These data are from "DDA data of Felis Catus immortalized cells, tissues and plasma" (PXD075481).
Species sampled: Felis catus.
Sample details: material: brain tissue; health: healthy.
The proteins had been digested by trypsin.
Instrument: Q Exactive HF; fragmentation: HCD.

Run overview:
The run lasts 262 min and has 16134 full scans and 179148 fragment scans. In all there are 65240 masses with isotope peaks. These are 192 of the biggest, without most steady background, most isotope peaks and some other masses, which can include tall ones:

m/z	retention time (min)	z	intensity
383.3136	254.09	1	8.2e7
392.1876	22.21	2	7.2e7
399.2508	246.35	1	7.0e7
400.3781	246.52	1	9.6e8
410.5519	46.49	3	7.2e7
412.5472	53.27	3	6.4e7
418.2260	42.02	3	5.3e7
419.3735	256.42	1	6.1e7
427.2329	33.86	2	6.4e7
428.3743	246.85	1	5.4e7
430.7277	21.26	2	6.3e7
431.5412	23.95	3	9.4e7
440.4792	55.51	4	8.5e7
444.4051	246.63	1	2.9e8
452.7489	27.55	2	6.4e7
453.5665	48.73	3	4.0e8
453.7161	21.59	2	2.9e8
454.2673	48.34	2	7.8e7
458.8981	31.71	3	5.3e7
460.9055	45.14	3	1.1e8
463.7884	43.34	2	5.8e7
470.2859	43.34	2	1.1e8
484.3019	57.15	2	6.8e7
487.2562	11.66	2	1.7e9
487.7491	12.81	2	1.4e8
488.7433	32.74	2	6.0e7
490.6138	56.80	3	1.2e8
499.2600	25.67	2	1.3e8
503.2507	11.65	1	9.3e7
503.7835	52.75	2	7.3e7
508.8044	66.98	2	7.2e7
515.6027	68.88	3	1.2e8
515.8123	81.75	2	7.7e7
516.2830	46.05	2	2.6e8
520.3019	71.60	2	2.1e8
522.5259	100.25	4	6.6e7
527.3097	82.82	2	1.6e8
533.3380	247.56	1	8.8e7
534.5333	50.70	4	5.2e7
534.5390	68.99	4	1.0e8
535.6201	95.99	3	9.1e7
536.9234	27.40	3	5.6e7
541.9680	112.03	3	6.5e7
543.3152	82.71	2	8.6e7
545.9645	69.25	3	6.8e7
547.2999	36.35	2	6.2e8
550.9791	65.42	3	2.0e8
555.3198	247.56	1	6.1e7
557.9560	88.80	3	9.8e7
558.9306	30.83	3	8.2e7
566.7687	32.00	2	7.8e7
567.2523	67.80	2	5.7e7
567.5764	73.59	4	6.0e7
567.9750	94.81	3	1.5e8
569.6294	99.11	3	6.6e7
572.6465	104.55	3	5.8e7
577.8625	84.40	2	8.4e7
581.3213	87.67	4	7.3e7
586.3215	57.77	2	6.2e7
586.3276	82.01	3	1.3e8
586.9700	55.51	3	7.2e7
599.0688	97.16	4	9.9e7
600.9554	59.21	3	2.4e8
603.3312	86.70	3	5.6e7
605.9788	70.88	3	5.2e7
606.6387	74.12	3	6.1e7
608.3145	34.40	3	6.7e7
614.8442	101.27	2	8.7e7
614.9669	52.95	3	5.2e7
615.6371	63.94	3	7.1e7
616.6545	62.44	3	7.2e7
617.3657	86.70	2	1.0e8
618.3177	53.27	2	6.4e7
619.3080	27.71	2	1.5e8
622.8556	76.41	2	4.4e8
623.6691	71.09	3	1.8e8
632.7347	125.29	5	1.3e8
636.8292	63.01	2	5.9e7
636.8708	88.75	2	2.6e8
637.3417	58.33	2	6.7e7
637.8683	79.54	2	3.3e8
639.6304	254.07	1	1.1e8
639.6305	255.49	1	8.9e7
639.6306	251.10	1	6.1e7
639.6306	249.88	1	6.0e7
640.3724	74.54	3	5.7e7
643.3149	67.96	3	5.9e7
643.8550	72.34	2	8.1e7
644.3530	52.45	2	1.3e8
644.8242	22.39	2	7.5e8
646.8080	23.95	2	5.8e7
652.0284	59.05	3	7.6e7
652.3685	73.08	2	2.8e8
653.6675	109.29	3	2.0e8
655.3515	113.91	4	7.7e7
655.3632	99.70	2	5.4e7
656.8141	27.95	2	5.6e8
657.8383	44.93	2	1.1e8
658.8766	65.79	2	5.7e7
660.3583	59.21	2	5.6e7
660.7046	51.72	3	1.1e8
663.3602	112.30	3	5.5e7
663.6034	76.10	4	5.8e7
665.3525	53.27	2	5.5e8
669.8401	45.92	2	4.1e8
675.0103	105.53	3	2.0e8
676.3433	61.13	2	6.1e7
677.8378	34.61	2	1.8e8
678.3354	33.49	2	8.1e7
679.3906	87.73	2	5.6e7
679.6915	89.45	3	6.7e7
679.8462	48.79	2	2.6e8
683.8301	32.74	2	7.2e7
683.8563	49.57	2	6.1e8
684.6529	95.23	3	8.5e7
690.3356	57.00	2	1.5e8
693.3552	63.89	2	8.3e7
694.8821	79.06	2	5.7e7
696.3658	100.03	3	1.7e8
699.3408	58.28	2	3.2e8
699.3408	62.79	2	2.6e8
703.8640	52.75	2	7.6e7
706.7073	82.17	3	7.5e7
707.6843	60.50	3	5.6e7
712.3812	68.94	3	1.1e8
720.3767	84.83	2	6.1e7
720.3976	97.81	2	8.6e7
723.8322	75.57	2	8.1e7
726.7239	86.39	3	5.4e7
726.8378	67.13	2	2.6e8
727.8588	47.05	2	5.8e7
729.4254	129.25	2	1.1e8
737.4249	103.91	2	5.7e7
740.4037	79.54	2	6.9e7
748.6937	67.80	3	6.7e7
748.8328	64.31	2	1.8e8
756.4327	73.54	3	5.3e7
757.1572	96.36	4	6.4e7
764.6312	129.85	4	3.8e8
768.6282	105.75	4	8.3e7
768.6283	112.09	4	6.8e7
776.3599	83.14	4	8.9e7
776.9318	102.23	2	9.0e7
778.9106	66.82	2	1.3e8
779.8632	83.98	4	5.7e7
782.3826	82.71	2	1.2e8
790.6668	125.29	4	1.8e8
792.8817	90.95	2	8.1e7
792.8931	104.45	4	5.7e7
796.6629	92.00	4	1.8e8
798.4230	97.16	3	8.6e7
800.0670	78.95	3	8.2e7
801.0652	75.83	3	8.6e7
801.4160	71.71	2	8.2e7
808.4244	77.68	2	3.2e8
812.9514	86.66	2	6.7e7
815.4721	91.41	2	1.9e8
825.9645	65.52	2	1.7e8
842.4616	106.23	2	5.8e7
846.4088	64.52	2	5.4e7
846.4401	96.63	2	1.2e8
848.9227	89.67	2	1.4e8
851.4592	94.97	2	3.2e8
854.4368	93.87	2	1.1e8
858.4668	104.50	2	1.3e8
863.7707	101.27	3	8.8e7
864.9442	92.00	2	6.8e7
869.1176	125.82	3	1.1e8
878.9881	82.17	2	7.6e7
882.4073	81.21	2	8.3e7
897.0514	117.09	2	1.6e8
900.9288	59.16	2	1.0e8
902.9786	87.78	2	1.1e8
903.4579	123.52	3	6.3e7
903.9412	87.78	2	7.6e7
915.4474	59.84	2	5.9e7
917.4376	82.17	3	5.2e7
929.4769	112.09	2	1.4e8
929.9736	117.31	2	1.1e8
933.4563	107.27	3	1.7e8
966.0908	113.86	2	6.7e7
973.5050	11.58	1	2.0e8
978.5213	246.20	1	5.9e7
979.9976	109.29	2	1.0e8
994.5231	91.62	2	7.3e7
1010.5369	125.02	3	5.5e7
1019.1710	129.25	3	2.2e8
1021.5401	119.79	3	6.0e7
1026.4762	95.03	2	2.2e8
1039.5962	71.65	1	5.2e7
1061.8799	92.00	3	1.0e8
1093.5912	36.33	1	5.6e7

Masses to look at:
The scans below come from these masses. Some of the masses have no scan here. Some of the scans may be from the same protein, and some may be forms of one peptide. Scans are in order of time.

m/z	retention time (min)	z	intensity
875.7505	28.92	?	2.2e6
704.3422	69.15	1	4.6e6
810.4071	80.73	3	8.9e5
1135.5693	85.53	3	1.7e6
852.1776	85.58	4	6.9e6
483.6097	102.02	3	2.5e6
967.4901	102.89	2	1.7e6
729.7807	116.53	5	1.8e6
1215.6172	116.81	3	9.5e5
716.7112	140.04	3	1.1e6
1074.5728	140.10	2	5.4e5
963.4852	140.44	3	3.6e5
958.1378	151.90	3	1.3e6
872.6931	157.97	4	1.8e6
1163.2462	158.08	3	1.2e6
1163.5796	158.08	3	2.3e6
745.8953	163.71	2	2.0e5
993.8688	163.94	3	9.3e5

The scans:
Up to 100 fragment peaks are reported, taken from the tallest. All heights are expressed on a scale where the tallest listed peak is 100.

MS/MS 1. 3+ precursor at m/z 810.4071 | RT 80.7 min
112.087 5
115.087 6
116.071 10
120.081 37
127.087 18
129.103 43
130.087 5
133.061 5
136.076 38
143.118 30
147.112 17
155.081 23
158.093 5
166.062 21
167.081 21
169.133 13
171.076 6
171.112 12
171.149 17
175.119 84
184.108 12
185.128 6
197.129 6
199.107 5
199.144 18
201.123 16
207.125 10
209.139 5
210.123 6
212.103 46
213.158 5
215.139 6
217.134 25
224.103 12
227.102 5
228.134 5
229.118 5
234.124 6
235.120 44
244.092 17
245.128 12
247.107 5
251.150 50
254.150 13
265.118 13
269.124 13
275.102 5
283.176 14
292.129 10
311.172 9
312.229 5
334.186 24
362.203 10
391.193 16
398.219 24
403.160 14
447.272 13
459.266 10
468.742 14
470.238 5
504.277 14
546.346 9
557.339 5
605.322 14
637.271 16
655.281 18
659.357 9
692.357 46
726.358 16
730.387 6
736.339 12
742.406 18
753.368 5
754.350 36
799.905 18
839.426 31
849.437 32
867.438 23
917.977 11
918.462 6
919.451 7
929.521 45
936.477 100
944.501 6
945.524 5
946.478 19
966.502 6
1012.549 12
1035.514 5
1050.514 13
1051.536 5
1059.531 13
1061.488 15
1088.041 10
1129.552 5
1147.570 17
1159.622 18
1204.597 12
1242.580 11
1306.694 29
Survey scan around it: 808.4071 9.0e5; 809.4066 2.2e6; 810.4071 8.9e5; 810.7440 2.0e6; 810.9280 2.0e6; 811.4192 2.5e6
Best candidate: EYQPHVIVSTAGPNPFSTLTDR [0.99]
Fragment assignments:
ion	m/z
R-NH3 immonium	112.087
F immonium	120.081
Y immonium	136.076
y1-NH3	158.093
y1	175.119
a2	265.118
internal GPN	269.124
b2-H2O	275.102
internal VIV	312.229
internal PHV	334.186
y3	391.193
b3-H2O	403.160
internal PHVI	447.272
y8++	468.742
y4	504.277
y5	605.322
b5-H2O	637.271
b5	655.281
y6	692.357
a6	726.358
b6-H2O	736.339
b6	754.350
y7	839.426
b7	867.438
y8-H2O	918.462
y8-NH3	919.451
y8	936.477
b8	966.502
b9-H2O	1035.514
y9	1050.514
y10-H2O	1129.552
y10	1147.570
y11	1204.597

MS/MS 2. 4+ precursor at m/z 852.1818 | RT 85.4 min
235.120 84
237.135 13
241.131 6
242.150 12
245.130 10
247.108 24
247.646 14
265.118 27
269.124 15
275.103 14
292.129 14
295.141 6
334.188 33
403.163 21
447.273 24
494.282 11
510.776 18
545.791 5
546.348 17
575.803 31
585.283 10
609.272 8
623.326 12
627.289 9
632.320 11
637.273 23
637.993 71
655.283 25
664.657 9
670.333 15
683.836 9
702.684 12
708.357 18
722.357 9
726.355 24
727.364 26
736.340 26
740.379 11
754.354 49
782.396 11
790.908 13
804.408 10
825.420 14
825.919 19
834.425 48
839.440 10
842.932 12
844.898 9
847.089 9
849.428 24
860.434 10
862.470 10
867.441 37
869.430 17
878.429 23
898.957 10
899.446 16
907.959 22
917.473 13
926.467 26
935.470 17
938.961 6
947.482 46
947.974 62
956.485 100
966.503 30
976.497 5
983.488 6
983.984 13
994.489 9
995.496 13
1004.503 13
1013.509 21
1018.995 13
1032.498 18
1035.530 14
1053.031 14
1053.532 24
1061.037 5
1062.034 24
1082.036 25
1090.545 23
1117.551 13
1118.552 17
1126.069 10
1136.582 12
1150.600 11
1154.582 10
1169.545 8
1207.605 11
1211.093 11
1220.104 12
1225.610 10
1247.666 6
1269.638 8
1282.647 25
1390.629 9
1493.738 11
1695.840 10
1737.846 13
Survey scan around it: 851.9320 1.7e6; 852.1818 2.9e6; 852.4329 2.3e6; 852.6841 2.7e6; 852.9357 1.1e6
Best candidate: EYQPHVIVSTAGPNPFSTLTDRELEEYRR via the M+1 peak [0.99]
Fragment assignments:
ion	m/z
internal PH	235.120
internal HV	237.135
internal PF	245.130
y3++	247.646
a2	265.118
internal GPN	269.124
b2-H2O	275.103
internal YQ	292.129
internal PHV	334.188
b3-H2O	403.163
internal PHVI	447.273
y3	494.282
y8++	575.803
y4	623.326
a5	627.289
b5-H2O	637.273
y15+++	637.993
b5	655.283
y10++	683.836
y17+++	708.357
a6	726.355
y18+++	727.364
b6-H2O	736.340
y11++	740.379
b6	754.354
y12-NH3++	782.396
y12++	790.908
b22+++	804.408
y13-H2O++	825.420
y13-NH3++	825.919
y13++	834.425
a7	839.440
b7-H2O	849.428
b16-H2O++	860.434
b7	867.441
b16++	869.430
y14-H2O++	898.957
y14-NH3++	899.446
y14++	907.959
y24+++	917.473
y15-H2O++	947.482
y15-NH3++	947.974
y15++	956.485
b8	966.503
y7-H2O	976.497
y7	994.489
y7 13C	995.496
y16-H2O++	1004.503
y16++	1013.509
b9-H2O	1035.530
y17-H2O++	1053.031
b9	1053.532
y17++	1062.034
y18-NH3++	1082.036
y18++	1090.545
y19-NH3++	1117.551
y19++	1126.069
b10-H2O	1136.582
y8	1150.600
b10	1154.582
b11-H2O	1207.605
y21-H2O++	1211.093
y21++	1220.104
b11	1225.610
y22++	1269.638
b12	1282.647
b14	1493.738
b16	1737.846

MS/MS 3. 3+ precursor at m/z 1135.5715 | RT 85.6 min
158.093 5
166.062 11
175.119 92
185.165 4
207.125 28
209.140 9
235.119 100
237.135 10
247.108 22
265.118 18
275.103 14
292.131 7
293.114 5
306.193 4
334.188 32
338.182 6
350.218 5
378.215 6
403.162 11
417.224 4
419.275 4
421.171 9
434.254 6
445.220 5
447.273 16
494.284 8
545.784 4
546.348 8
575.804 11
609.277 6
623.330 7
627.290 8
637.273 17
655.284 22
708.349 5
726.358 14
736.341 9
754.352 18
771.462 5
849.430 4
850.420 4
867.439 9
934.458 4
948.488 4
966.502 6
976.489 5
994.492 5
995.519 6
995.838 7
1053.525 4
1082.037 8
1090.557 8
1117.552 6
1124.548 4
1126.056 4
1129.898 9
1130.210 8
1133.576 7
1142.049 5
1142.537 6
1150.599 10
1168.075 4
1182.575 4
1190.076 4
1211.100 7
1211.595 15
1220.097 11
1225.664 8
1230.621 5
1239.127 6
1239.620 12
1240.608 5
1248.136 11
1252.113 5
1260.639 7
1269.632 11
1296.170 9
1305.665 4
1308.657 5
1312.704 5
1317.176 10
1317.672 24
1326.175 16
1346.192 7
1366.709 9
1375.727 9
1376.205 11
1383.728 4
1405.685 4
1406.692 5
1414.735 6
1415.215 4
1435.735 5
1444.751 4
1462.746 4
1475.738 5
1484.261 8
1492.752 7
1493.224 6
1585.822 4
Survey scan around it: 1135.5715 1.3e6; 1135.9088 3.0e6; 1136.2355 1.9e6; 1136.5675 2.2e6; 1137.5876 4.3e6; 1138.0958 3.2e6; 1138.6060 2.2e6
Against scan 1, the neutral mass is about 975.49 Da heavier. The peaks in common include that scan's b5, b6, b7, b8 and y1.
Best candidate: EYQPHVIVSTAGPNPFSTLTDRELEEYRR [0.99]
Fragment assignments:
ion	m/z
y1-NH3	158.093
y1	175.119
internal PH-CO	207.125
internal HV-CO	209.140
internal PH	235.119
internal HV	237.135
a2	265.118
b2-H2O	275.103
internal YQ	292.131
b2	293.114
internal PHV	334.188
internal HVI	350.218
b3-H2O	403.162
b3	421.171
internal PHVI	447.273
y3	494.284
y8++	575.804
y4	623.330
a5	627.290
b5-H2O	637.273
b5	655.284
a6	726.358
b6-H2O	736.341
b6	754.352
b7-H2O	849.430
b7-NH3	850.420
b7	867.439
b8-H2O	948.488
b8	966.502
y7-H2O	976.489
y7	994.492
y26+++	995.519
b9	1053.525
y18-NH3++	1082.037
y18++	1090.557
y19-NH3++	1117.552
y19++	1126.056
p-NH3+++	1129.898
y8-NH3	1133.576
y8	1150.599
y20-NH3++	1168.075
y21-H2O++	1211.100
y21-NH3++	1211.595
y21++	1220.097
y22-H2O++	1260.639
y22++	1269.632
y23-H2O++	1317.176
y23-NH3++	1317.672
y23++	1326.175
y24-H2O++	1366.709
y24++	1375.727
y25-NH3++	1435.735
y11-NH3	1462.746
b14-H2O	1475.738
y26-NH3++	1484.261
y26++	1492.752

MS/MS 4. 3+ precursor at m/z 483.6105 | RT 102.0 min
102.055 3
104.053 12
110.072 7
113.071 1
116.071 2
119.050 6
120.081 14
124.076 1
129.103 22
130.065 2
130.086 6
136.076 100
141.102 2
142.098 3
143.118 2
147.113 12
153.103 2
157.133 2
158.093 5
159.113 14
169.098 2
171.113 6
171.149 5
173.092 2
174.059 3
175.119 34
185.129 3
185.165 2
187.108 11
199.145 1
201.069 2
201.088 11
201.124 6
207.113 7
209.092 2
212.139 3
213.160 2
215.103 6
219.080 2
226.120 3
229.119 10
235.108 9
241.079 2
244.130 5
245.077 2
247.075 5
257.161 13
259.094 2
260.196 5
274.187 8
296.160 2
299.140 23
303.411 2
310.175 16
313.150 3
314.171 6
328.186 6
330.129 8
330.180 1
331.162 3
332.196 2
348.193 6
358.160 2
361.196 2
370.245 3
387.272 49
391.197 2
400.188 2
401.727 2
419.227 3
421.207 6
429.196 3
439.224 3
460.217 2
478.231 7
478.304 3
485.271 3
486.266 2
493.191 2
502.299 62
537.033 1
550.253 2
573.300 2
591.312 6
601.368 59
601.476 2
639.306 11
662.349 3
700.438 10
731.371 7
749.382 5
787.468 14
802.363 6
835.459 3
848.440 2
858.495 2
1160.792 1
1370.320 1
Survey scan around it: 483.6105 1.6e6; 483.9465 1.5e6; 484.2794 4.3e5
Best candidate: DKSFLASVVDIVR [0.99]
Fragment assignments:
ion	m/z
F immonium	120.081
internal LA-CO	157.133
y1-NH3	158.093
internal SV-CO	159.113
internal SV-H2O	169.098
internal VV-CO	171.149
y1	175.119
internal LA	185.129
internal IV-CO	185.165
internal SV	187.108
internal VV	199.145
internal DI-CO	201.124
internal SF-CO	207.113
internal IV	213.160
internal VD	215.103
b2-H2O	226.120
internal DI	229.119
internal SF	235.108
b2	244.130
y2-NH3	257.161
y2	274.187
b5++	296.160
b3-H2O	313.150
internal VVD	314.171
internal VDI	328.186
internal SFL-H2O	330.180
b3	331.162
internal FLA	332.196
internal SFL	348.193
y3-NH3	370.245
y3	387.272
internal SFLA	419.227
b4-H2O	460.217
b4	478.231
y4-NH3	485.271
y4	502.299
b5-H2O	573.300
b5	591.312
y5	601.368
b6	662.349
y6	700.438
b7-H2O	731.371
b7	749.382
y7	787.468
b8	848.440
y8	858.495

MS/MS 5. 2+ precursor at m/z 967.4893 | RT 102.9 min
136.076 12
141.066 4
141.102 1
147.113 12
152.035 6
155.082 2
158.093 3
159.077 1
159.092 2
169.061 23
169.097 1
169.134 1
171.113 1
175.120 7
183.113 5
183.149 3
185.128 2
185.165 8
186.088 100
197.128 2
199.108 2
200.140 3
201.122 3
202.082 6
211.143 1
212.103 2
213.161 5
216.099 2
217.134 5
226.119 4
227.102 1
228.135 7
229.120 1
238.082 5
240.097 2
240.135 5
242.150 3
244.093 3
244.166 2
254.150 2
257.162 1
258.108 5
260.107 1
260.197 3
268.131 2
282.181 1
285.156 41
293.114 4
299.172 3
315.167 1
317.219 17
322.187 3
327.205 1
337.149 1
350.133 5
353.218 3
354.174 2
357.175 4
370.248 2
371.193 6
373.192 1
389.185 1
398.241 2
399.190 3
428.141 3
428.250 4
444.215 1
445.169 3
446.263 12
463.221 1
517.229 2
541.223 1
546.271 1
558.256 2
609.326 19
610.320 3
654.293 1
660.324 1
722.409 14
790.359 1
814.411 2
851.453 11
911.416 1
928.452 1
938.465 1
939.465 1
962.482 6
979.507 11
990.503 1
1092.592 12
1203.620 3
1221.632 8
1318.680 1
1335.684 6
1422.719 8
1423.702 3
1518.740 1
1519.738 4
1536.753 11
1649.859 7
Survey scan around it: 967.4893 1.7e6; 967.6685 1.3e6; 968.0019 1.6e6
Best candidate: GQVLNSNELQELYEGLK [0.99]
Fragment assignments:
ion	m/z
Y immonium	136.076
y1	147.113
a2	158.093
b2-NH3	169.061
internal GL	171.113
internal VL-CO	185.165
b2	186.088
internal QV-CO	200.140
internal NS	202.082
internal VL	213.161
internal NE-CO	216.099
internal QV	228.135
internal QE-H2O	240.097
internal LQ	242.150
internal NE	244.093
a3	257.162
internal QE	258.108
y2	260.197
b3-NH3	268.131
b3	285.156
internal YE	293.114
internal LNS	315.167
y3	317.219
internal VLN	327.205
internal YEG	350.133
internal NEL	357.175
a4	370.248
internal ELQ	371.193
b4	398.241
y4-H2O	428.250
internal NSNE	445.169
y4	446.263
internal LYEG	463.221
y5	609.326
y6	722.409
y7	851.453
b9-NH3	938.465
b9-NH3 13C	939.465
y8-NH3	962.482
y8	979.507
y9	1092.592
y10-H2O	1203.620
y10	1221.632
y11	1335.684
y12	1422.719
y13-H2O	1518.740
y13-NH3	1519.738
y13	1536.753
y14	1649.859

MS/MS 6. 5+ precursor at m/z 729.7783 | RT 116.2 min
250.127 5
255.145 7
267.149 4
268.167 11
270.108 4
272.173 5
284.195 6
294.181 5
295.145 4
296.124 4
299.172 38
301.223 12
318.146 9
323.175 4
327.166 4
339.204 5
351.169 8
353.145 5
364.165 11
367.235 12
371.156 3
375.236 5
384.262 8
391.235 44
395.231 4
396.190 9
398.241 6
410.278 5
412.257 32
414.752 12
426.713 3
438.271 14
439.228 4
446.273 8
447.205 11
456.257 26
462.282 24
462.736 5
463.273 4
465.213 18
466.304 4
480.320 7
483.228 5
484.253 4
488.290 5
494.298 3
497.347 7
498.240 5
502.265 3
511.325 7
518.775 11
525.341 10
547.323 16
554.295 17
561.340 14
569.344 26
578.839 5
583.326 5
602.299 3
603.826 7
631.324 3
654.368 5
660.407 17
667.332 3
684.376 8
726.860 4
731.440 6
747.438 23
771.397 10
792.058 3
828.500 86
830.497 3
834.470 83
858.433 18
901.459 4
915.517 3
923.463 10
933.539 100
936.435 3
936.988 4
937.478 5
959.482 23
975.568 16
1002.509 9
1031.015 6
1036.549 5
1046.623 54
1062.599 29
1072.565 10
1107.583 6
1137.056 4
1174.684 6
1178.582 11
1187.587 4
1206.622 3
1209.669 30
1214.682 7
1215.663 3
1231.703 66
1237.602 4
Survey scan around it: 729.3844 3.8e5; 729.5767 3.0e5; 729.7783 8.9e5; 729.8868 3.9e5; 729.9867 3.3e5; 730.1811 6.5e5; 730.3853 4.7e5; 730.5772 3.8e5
Best candidate: KIHSQEEALAVMDVLHAMGPDTVVITSSDLPSPR via the M+1 peak [0.99]
Fragment assignments:
ion	m/z
y2-NH3	255.145
y2	272.173
b7++	426.713
y4-NH3	439.228
y4	456.257
b9++	518.775
b10++	554.295
y5	569.344
b11++	603.826
y6-NH3	667.332
y6	684.376
b13++	726.860
y7	771.397
b22+++	792.058
y8	858.433
b16++	901.459
b8	923.463
b17++	936.988
y9	959.482
b18++	1002.509
b19++	1031.015
b9	1036.549
y10	1072.565
b10	1107.583
b21++	1137.056
b22-H2O++	1178.582
b22++	1187.587

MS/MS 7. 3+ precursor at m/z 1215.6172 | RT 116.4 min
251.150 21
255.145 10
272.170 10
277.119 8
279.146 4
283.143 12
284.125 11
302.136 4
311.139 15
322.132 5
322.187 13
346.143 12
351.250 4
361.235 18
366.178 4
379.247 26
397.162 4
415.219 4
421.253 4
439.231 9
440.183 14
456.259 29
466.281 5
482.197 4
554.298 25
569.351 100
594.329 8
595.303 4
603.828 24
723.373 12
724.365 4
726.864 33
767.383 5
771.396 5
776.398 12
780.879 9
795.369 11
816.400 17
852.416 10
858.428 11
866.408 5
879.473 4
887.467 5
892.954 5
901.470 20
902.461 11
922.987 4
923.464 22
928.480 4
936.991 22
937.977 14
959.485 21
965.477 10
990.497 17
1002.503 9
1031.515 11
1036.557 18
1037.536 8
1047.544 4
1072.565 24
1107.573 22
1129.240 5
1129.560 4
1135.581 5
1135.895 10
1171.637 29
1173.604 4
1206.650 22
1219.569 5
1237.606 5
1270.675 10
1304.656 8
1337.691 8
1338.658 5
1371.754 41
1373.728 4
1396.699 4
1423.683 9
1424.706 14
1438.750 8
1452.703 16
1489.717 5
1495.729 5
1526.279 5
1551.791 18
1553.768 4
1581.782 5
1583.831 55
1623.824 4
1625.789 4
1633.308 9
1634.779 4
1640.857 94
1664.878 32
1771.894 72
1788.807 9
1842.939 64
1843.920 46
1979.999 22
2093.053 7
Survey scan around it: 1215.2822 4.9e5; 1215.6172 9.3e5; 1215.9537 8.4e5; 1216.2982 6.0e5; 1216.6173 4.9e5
Best candidate: KIHSQEEALAVMDVLHAMGPDTVVITSSDLPSPR via the M+1 peak [0.98]
Fragment assignments:
ion	m/z
internal IH	251.150
y2-NH3	255.145
y2	272.170
internal LHA	322.187
internal VMD	346.143
a3	351.250
b3-H2O	361.235
b3	379.247
internal DTVV	415.219
internal VLHA	421.253
y4-NH3	439.231
y4	456.259
b4	466.281
internal HSQE	482.197
b10++	554.298
y5	569.351
b5	594.329
b11-NH3++	595.303
b11++	603.828
b6	723.373
b13++	726.864
b14-H2O++	767.383
y7	771.396
b14++	776.398
b7	852.416
y8	858.428
b16-NH3++	892.954
b16++	901.470
b8	923.464
b17-NH3++	928.480
b17++	936.991
y9	959.485
y19++	990.497
b18++	1002.503
b9	1036.557
y10	1072.565
b10	1107.573
y11	1171.637
b11	1206.650
y12	1270.675
y25++	1304.656
b12	1337.691
y13	1371.754
y27++	1396.699
b13	1452.703
b14	1551.791
y15	1583.831
y16-NH3	1623.824
y31++	1633.308
y16	1640.857
b15	1664.878
y17	1771.894
y18	1842.939
y19	1979.999
y20	2093.053

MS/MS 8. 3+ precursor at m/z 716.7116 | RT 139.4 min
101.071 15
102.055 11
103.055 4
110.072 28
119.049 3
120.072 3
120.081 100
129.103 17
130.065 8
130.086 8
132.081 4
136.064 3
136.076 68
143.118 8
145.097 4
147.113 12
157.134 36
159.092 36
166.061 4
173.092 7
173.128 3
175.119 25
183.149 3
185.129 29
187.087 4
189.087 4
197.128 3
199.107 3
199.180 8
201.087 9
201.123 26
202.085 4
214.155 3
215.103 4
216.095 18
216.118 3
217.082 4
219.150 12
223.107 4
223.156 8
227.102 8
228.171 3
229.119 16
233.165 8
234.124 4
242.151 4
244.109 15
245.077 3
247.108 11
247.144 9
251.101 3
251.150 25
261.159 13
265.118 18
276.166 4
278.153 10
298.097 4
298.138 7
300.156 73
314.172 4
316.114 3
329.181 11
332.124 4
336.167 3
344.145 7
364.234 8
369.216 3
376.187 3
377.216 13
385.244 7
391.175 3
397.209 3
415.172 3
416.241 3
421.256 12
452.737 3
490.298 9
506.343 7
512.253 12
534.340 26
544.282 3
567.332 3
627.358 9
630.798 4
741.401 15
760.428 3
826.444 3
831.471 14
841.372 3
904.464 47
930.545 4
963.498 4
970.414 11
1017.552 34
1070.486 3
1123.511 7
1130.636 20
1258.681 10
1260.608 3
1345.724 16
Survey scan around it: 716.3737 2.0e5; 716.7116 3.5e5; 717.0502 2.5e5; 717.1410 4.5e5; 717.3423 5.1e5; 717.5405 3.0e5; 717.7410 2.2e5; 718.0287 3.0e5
Best candidate: LADLFGWSQLIYNHITTR [0.99]
Fragment assignments:
ion	m/z
Q immonium	101.071
H immonium	110.072
F immonium	120.081
Y immonium	136.076
a2	157.134
W immonium	159.092
y1	175.119
b2	185.129
internal DL-CO	201.123
internal QL-CO	214.155
internal HI-CO	223.156
internal DL	229.119
internal LF-CO	233.165
internal QL	242.151
internal GW	244.109
internal HI	251.150
internal LF	261.159
y2	276.166
b3	300.156
internal SQL	329.181
internal DLF	376.187
y3	377.216
internal FGW	391.175
internal YNH	415.172
y7++	452.737
y4	490.298
y5	627.358
y6	741.401
y7	904.464
y8	1017.552
y9	1130.636
y10	1258.681
y11	1345.724

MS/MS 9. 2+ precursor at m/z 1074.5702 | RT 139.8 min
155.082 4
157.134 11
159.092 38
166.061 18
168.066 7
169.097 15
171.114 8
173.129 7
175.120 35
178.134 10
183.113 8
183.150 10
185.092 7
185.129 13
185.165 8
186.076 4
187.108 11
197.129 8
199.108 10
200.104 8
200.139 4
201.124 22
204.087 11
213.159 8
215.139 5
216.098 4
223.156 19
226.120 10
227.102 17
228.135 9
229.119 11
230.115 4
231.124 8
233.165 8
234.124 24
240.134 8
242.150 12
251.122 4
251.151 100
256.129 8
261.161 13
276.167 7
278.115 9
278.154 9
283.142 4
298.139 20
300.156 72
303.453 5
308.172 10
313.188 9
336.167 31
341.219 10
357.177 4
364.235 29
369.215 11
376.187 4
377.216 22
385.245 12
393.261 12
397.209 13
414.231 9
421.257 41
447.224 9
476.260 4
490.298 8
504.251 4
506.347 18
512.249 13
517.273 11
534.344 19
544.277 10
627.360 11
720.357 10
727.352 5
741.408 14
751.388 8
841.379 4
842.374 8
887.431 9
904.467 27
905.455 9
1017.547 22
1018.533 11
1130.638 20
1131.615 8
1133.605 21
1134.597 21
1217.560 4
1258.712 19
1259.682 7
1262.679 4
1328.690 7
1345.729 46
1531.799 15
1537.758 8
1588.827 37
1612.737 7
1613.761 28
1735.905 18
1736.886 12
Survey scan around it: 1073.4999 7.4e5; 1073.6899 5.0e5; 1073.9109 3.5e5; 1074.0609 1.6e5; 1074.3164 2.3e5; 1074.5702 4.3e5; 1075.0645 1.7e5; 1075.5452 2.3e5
The same neutral mass as scan 8, at another charge and at about the same time. Shared peaks include scan 8's y3, y4, y5, y6, y7, y8, y9 and y11.
Best candidate: LADLFGWSQLIYNHITTR [0.99]
Fragment assignments:
ion	m/z
a2	157.134
W immonium	159.092
y1	175.120
b2	185.129
y2	276.167
b3	300.156
internal DLF	376.187
y3	377.216
internal ADLF	447.224
y4	490.298
y5	627.360
y6	741.408
y7-NH3	887.431
y7	904.467
y8	1017.547
y9	1130.638
y10	1258.712
y11-NH3	1328.690
y11	1345.729
y12	1531.799
y13	1588.827
y14	1735.905

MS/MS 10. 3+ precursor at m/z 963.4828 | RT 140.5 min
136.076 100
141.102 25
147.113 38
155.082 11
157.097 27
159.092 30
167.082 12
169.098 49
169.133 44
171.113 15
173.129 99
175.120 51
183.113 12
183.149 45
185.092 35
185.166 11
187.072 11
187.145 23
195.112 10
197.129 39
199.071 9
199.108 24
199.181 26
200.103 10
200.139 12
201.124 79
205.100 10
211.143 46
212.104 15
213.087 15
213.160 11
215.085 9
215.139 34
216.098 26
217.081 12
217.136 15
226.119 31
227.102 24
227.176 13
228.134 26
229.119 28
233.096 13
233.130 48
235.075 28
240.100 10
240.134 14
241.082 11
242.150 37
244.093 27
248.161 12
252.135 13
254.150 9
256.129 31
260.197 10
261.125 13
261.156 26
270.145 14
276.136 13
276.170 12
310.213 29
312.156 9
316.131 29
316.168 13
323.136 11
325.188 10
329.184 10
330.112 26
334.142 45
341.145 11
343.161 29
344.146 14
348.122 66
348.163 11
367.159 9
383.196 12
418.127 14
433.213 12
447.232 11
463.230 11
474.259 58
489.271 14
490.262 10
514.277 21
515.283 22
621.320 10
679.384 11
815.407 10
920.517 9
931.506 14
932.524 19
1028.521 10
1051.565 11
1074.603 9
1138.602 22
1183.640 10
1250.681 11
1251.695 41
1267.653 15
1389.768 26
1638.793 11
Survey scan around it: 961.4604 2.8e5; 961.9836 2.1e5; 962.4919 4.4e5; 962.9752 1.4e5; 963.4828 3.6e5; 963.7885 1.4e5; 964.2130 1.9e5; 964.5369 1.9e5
Best candidate: VSM[Oxidation]ILQSPAFC[Carbamidomethyl]EELESMIQEQFKK [0.90]
Fragment assignments:
ion	m/z
y1	147.113
b2-H2O	169.098
b3-CH4SO	270.145
b3-H2O	316.131
b3	334.142
b4	447.232
y5	679.384
y7	920.517
y8	1051.565
y9	1138.602
y10	1267.653
y13	1638.793

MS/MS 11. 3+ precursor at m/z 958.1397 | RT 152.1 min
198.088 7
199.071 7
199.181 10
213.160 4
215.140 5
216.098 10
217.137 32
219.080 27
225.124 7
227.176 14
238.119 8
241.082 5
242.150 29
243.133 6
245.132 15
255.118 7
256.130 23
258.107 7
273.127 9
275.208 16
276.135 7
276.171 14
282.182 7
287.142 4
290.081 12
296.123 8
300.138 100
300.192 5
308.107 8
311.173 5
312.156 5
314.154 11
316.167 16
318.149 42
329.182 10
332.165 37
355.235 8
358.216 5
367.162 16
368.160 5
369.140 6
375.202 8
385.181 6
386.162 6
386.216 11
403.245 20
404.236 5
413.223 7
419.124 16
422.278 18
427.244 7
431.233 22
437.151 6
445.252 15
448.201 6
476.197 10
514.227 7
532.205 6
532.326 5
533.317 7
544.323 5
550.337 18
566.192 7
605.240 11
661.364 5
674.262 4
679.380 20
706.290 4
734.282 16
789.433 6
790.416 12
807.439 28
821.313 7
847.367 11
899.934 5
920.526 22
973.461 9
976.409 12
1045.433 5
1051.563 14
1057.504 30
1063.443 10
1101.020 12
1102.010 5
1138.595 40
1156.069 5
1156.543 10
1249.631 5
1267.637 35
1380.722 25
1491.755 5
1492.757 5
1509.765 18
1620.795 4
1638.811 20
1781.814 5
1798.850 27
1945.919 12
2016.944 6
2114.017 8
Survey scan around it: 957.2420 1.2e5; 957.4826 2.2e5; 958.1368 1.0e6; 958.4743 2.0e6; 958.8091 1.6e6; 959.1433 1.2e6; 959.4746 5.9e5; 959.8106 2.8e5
Compared with scan 10, the neutral mass is about 16.03 Da lighter. The peaks in common include that scan's y5, y7, y8, y9, y10 and y13.
Best candidate: VSMILQSPAFC[Carbamidomethyl]EELESMIQEQFKK [0.99]
Fragment assignments:
ion	m/z
internal QS-H2O	198.088
internal IL-CO	199.181
internal EL-CO	215.140
internal QS	216.098
internal MI-CO	217.137
internal SM	219.080
internal EL-H2O	225.124
internal IL	227.176
internal SPA-H2O	238.119
internal LQ	242.150
internal EL	243.133
internal MI	245.132
internal SPA	256.130
internal QE	258.107
y2	275.208
internal QF	276.135
internal FK	276.171
internal C[Carbamidomethyl]E	290.081
b3-H2O	300.138
internal FC[Carbamidomethyl]	308.107
internal LQS-H2O	311.173
internal SMI-H2O	314.154
internal PAF	316.167
b3	318.149
internal LQS	329.182
internal SMI	332.165
internal ILQ	355.235
internal MIL	358.216
b4-H2O	413.223
internal C[Carbamidomethyl]EE	419.124
y3	422.278
b4	431.233
internal FC[Carbamidomethyl]E	437.151
internal SMIL	445.252
internal PAFC[Carbamidomethyl]	476.197
internal C[Carbamidomethyl]EEL	532.205
y4-H2O	532.326
y4-NH3	533.317
b5	544.323
y4	550.337
internal FC[Carbamidomethyl]EE	566.192
internal PAFC[Carbamidomethyl]E	605.240
y5-H2O	661.364
y5	679.380
internal PAFC[Carbamidomethyl]EE	734.282
y6-H2O	789.433
y6-NH3	790.416
y6	807.439
y14++	899.934
y7	920.526
y15++	973.461
y8	1051.563
y17++	1057.504
y18++	1101.020
y9	1138.595
y19-NH3++	1156.543
y10-H2O	1249.631
y10	1267.637
y11	1380.722
y12-H2O	1491.755
y12-H2O 13C	1492.757
y12	1509.765
y13-H2O	1620.795
y13	1638.811
y14-NH3	1781.814
y14	1798.850
y15	1945.919
y16	2016.944
y17	2114.017

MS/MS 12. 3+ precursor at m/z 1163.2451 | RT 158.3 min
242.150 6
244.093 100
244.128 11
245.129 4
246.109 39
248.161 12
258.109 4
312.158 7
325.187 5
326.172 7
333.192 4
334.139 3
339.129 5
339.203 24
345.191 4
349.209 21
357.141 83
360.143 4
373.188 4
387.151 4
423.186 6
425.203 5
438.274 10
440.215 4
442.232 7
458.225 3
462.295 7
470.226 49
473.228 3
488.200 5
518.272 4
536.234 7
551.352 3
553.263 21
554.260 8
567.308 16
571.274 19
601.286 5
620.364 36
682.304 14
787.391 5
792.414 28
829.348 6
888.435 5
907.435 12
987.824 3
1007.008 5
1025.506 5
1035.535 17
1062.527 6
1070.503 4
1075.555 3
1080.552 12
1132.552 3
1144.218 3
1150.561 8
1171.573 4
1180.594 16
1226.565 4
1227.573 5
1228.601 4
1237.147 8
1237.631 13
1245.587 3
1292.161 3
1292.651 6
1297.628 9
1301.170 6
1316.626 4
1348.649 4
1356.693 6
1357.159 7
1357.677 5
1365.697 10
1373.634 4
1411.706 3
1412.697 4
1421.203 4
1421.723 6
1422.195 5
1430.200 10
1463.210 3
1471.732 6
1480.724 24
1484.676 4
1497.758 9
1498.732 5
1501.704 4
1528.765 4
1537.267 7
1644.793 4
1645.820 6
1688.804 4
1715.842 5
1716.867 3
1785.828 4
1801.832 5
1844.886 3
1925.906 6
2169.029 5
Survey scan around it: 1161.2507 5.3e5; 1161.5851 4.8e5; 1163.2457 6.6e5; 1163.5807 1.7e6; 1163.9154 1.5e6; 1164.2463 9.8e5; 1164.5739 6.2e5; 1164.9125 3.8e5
Best candidate: AATFPLQVLGFEIDALNSVQFSNHTGYPHWK [0.90]
Fragment assignments:
ion	m/z
b3	244.128
y2	333.192
b4-H2O	373.188
y4	567.308
y6	787.391
y7	888.435
y8	1025.506
y10	1226.565
y10 13C	1227.573
y21++	1245.587
b24-NH3++	1292.161
y11	1373.634
y12-NH3	1484.676
y12	1501.704
y15	1801.832

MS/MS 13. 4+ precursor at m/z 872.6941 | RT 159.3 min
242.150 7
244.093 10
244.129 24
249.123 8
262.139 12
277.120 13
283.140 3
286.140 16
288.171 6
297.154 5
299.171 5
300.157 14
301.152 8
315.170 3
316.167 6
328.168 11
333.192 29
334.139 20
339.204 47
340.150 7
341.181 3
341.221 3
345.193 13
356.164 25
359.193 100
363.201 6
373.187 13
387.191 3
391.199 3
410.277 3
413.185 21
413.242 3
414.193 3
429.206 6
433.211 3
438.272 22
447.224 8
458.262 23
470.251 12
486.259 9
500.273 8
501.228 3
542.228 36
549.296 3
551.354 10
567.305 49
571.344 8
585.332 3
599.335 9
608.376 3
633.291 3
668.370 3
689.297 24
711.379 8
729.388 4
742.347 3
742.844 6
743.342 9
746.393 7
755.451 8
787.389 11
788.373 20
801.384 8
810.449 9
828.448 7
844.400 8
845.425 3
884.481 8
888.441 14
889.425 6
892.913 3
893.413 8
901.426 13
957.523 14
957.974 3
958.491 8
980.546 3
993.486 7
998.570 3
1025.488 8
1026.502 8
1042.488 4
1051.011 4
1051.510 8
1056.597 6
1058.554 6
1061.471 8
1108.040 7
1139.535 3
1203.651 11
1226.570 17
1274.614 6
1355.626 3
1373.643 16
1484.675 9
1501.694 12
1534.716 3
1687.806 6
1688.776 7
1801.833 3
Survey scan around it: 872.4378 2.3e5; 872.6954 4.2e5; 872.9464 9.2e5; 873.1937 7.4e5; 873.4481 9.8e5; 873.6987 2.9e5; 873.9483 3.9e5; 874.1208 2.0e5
The same neutral mass as scan 12, in a different charge state. The peaks in common include scan 12's y4, y6, y7, y8, y10, y11, y12 and y15.
Best candidate: AATFPLQVLGFEIDALNSVQFSNHTGYPHWK [0.99]
Fragment assignments:
ion	m/z
b3	244.129
internal NSV-H2O	283.140
internal ALN	299.171
internal IDA	300.157
internal NSV	301.152
y2-NH3	316.167
y2	333.192
internal GFE	334.139
internal PLQ	339.204
internal LQV	341.221
a4	363.201
b4-H2O	373.187
b4	391.199
internal IDAL	413.242
internal PLQV	438.272
internal LGFE	447.224
y3	470.251
y12+++	501.228
y4-H2O	549.296
internal PLQVL	551.354
y4	567.305
internal PLQVLG	608.376
b7-H2O	711.379
b7	729.388
y12-H2O++	742.347
y12-NH3++	742.844
y12-NH3++ 13C	743.342
y6	787.389
b8-H2O	810.449
b8	828.448
y14++	844.400
y7	888.441
y15-NH3++	892.913
y15++	901.426
y16++	957.974
b10-H2O	980.546
y17++	993.486
b10	998.570
y8	1025.488
y18-NH3++	1042.488
y18++	1051.011
y18++ 13C	1051.510
y9	1139.535
y10	1226.570
y11-H2O	1355.626
y11	1373.643
y12-NH3	1484.675
y12	1501.694
y14	1687.806
y15	1801.833

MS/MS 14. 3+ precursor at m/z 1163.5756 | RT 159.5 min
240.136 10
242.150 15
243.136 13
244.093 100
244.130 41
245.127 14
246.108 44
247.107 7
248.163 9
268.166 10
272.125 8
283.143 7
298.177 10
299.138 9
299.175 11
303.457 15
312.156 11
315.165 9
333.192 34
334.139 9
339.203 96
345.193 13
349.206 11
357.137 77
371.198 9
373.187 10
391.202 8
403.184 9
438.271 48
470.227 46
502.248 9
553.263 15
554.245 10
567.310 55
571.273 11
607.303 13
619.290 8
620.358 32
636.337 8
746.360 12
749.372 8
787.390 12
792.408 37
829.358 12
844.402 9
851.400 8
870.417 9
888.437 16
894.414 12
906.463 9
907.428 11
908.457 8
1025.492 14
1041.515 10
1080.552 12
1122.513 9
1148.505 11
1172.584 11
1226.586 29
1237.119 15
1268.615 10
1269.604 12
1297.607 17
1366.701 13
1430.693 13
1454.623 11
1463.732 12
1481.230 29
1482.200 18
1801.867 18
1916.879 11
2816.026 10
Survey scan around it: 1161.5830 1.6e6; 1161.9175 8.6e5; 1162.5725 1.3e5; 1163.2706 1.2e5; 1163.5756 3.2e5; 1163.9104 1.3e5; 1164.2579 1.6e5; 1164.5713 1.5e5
Best candidate: AATFPLQVLGFEIDALNSVQFSNHTGYPHWK via the M+1 peak [0.50]; AATFPLQ[Deamidated]VLGFEIDALNSVQFSNHTGYPHWK [0.25]; AATFPLQVLGFEIDALN[Deamidated]SVQFSNHTGYPHWK [0.10]
Fragment assignments for the first candidate:
ion	m/z
b3	244.130
internal ALN	299.175
internal LNS	315.165
y2	333.192
internal GFE	334.139
internal PLQ	339.203
b4-H2O	373.187
b4	391.202
internal PLQV	438.271
y4	567.310
y6	787.390
y14++	844.402
y7-H2O	870.417
y7	888.437
y8	1025.492
y9-NH3	1122.513
y10	1226.586
y15	1801.867

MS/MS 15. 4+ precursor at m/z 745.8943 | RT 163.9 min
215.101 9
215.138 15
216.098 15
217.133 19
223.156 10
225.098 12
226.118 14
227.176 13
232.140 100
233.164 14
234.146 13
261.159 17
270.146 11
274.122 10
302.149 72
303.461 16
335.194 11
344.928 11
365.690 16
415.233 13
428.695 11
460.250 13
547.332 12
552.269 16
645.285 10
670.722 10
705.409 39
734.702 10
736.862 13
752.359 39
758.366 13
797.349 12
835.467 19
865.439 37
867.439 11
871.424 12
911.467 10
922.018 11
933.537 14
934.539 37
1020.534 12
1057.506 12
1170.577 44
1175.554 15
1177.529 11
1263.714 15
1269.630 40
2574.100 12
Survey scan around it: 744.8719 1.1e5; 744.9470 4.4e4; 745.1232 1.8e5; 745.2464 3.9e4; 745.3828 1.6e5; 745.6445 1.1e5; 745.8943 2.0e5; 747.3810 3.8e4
Best candidate: VSSEQEHFLIVPFGLLYSEVTASSLVK via the M+1 peak [0.60]; something else [0.40]
Fragment assignments:
ion	m/z
y4-NH3++	215.138
y7	705.409
b7	797.349
y9	933.537
y9 13C	934.539
b9	1057.506
b10	1170.577
b11	1269.630

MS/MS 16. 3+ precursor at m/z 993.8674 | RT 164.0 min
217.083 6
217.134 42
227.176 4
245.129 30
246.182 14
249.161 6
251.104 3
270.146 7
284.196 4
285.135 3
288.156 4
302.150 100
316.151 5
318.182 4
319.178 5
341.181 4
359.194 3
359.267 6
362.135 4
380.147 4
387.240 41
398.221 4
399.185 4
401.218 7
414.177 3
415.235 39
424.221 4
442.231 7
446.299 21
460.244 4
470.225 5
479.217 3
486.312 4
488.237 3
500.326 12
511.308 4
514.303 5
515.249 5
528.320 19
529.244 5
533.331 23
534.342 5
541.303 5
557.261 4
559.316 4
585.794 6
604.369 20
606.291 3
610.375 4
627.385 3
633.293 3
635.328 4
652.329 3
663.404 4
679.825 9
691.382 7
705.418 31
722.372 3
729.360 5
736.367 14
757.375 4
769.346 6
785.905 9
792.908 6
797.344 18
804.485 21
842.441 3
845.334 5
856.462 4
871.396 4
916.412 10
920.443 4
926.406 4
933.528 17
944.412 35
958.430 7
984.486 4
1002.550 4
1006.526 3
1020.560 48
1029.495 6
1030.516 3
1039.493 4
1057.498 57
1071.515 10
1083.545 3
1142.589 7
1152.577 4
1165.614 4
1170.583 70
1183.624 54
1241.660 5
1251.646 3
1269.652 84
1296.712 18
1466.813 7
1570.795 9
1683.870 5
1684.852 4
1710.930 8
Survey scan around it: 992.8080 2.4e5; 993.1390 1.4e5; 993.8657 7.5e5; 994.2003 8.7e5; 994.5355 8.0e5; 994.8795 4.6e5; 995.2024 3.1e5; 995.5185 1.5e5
Best candidate: VSSEQEHFLIVPFGLLYSEVTASSLVK [0.99]
Fragment assignments:
ion	m/z
internal SE	217.083
internal PF-CO	217.134
internal LI	227.176
internal PF	245.129
y2	246.182
internal YS	251.104
internal SSL-H2O	270.146
internal GLL	284.196
internal HF	285.135
internal SSL	288.156
internal PFG	302.150
internal SEV	316.151
internal FGL	318.182
internal VTAS	359.194
y3	359.267
internal YSE-H2O	362.135
internal YSE	380.147
internal HFL	398.221
internal VPFG	401.218
internal EHF	414.177
internal PFGL	415.235
y4	446.299
internal YSEV	479.217
internal PFGLL	528.320
y5	533.331
b10++	585.794
y6	604.369
b11++	635.328
internal PFGLLY	691.382
y7	705.418
a7	769.346
b14++	785.905
b7	797.344
y8	804.485
b15++	842.441
a8	916.412
b8-H2O	926.406
y9	933.528
b8	944.412
y10-H2O	1002.550
y10	1020.560
b9-H2O	1039.493
b9	1057.498
a10	1142.589
b10-H2O	1152.577
y11-H2O	1165.614
b10	1170.583
y11	1183.624
a11	1241.660
b11-H2O	1251.646
b11	1269.652
y12	1296.712
y14	1466.813
b14	1570.795
b15	1683.870
y16	1710.930

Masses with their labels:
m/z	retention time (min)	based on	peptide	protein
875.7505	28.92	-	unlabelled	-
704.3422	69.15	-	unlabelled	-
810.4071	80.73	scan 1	EYQPHVIVSTAGPNPFSTLTDR	ADD1
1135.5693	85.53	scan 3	EYQPHVIVSTAGPNPFSTLTDRELEEYRR	ADD1
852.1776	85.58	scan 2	EYQPHVIVSTAGPNPFSTLTDRELEEYRR via the M+1 peak	ADD1
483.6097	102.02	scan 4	DKSFLASVVDIVR	PDXK
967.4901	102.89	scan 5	GQVLNSNELQELYEGLK	PDXK
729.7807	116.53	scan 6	KIHSQEEALAVMDVLHAMGPDTVVITSSDLPSPR via the M+1 peak	PDXK
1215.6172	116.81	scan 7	KIHSQEEALAVMDVLHAMGPDTVVITSSDLPSPR via the M+1 peak	PDXK
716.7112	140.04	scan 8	LADLFGWSQLIYNHITTR	ADD1
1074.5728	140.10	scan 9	LADLFGWSQLIYNHITTR	ADD1
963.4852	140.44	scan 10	VSM[Oxidation]ILQSPAFC[Carbamidomethyl]EELESMIQEQFKK	ADD1
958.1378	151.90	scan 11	VSMILQSPAFC[Carbamidomethyl]EELESMIQEQFKK	ADD1
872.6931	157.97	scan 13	AATFPLQVLGFEIDALNSVQFSNHTGYPHWK	PDXK
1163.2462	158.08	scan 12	AATFPLQVLGFEIDALNSVQFSNHTGYPHWK	PDXK
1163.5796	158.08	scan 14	AATFPLQVLGFEIDALNSVQFSNHTGYPHWK via the M+1 peak (uncertain)	PDXK
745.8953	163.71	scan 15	VSSEQEHFLIVPFGLLYSEVTASSLVK via the M+1 peak (uncertain)	ADD1, if the peptide is right
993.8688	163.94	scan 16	VSSEQEHFLIVPFGLLYSEVTASSLVK	ADD1

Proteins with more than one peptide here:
- Scans 1, 2, 3, 8, 9, 10, 11 and 16: 5 peptides of Class II aldolase/adducin N-terminal domain-containing protein (ADD1, A0ABI7ZW12). These scans cover residues 58-81, 155-199 and 549-577 of its 739 residues. Scan 15 may belong here too.
- Scans 4, 5, 6, 7, 12, 13 and 14: 4 peptides of Pyridoxal kinase (PDXK, A0ABI7XNQ4). These scans cover residues 23-70, 87-99 and 161-194 of its 312 residues.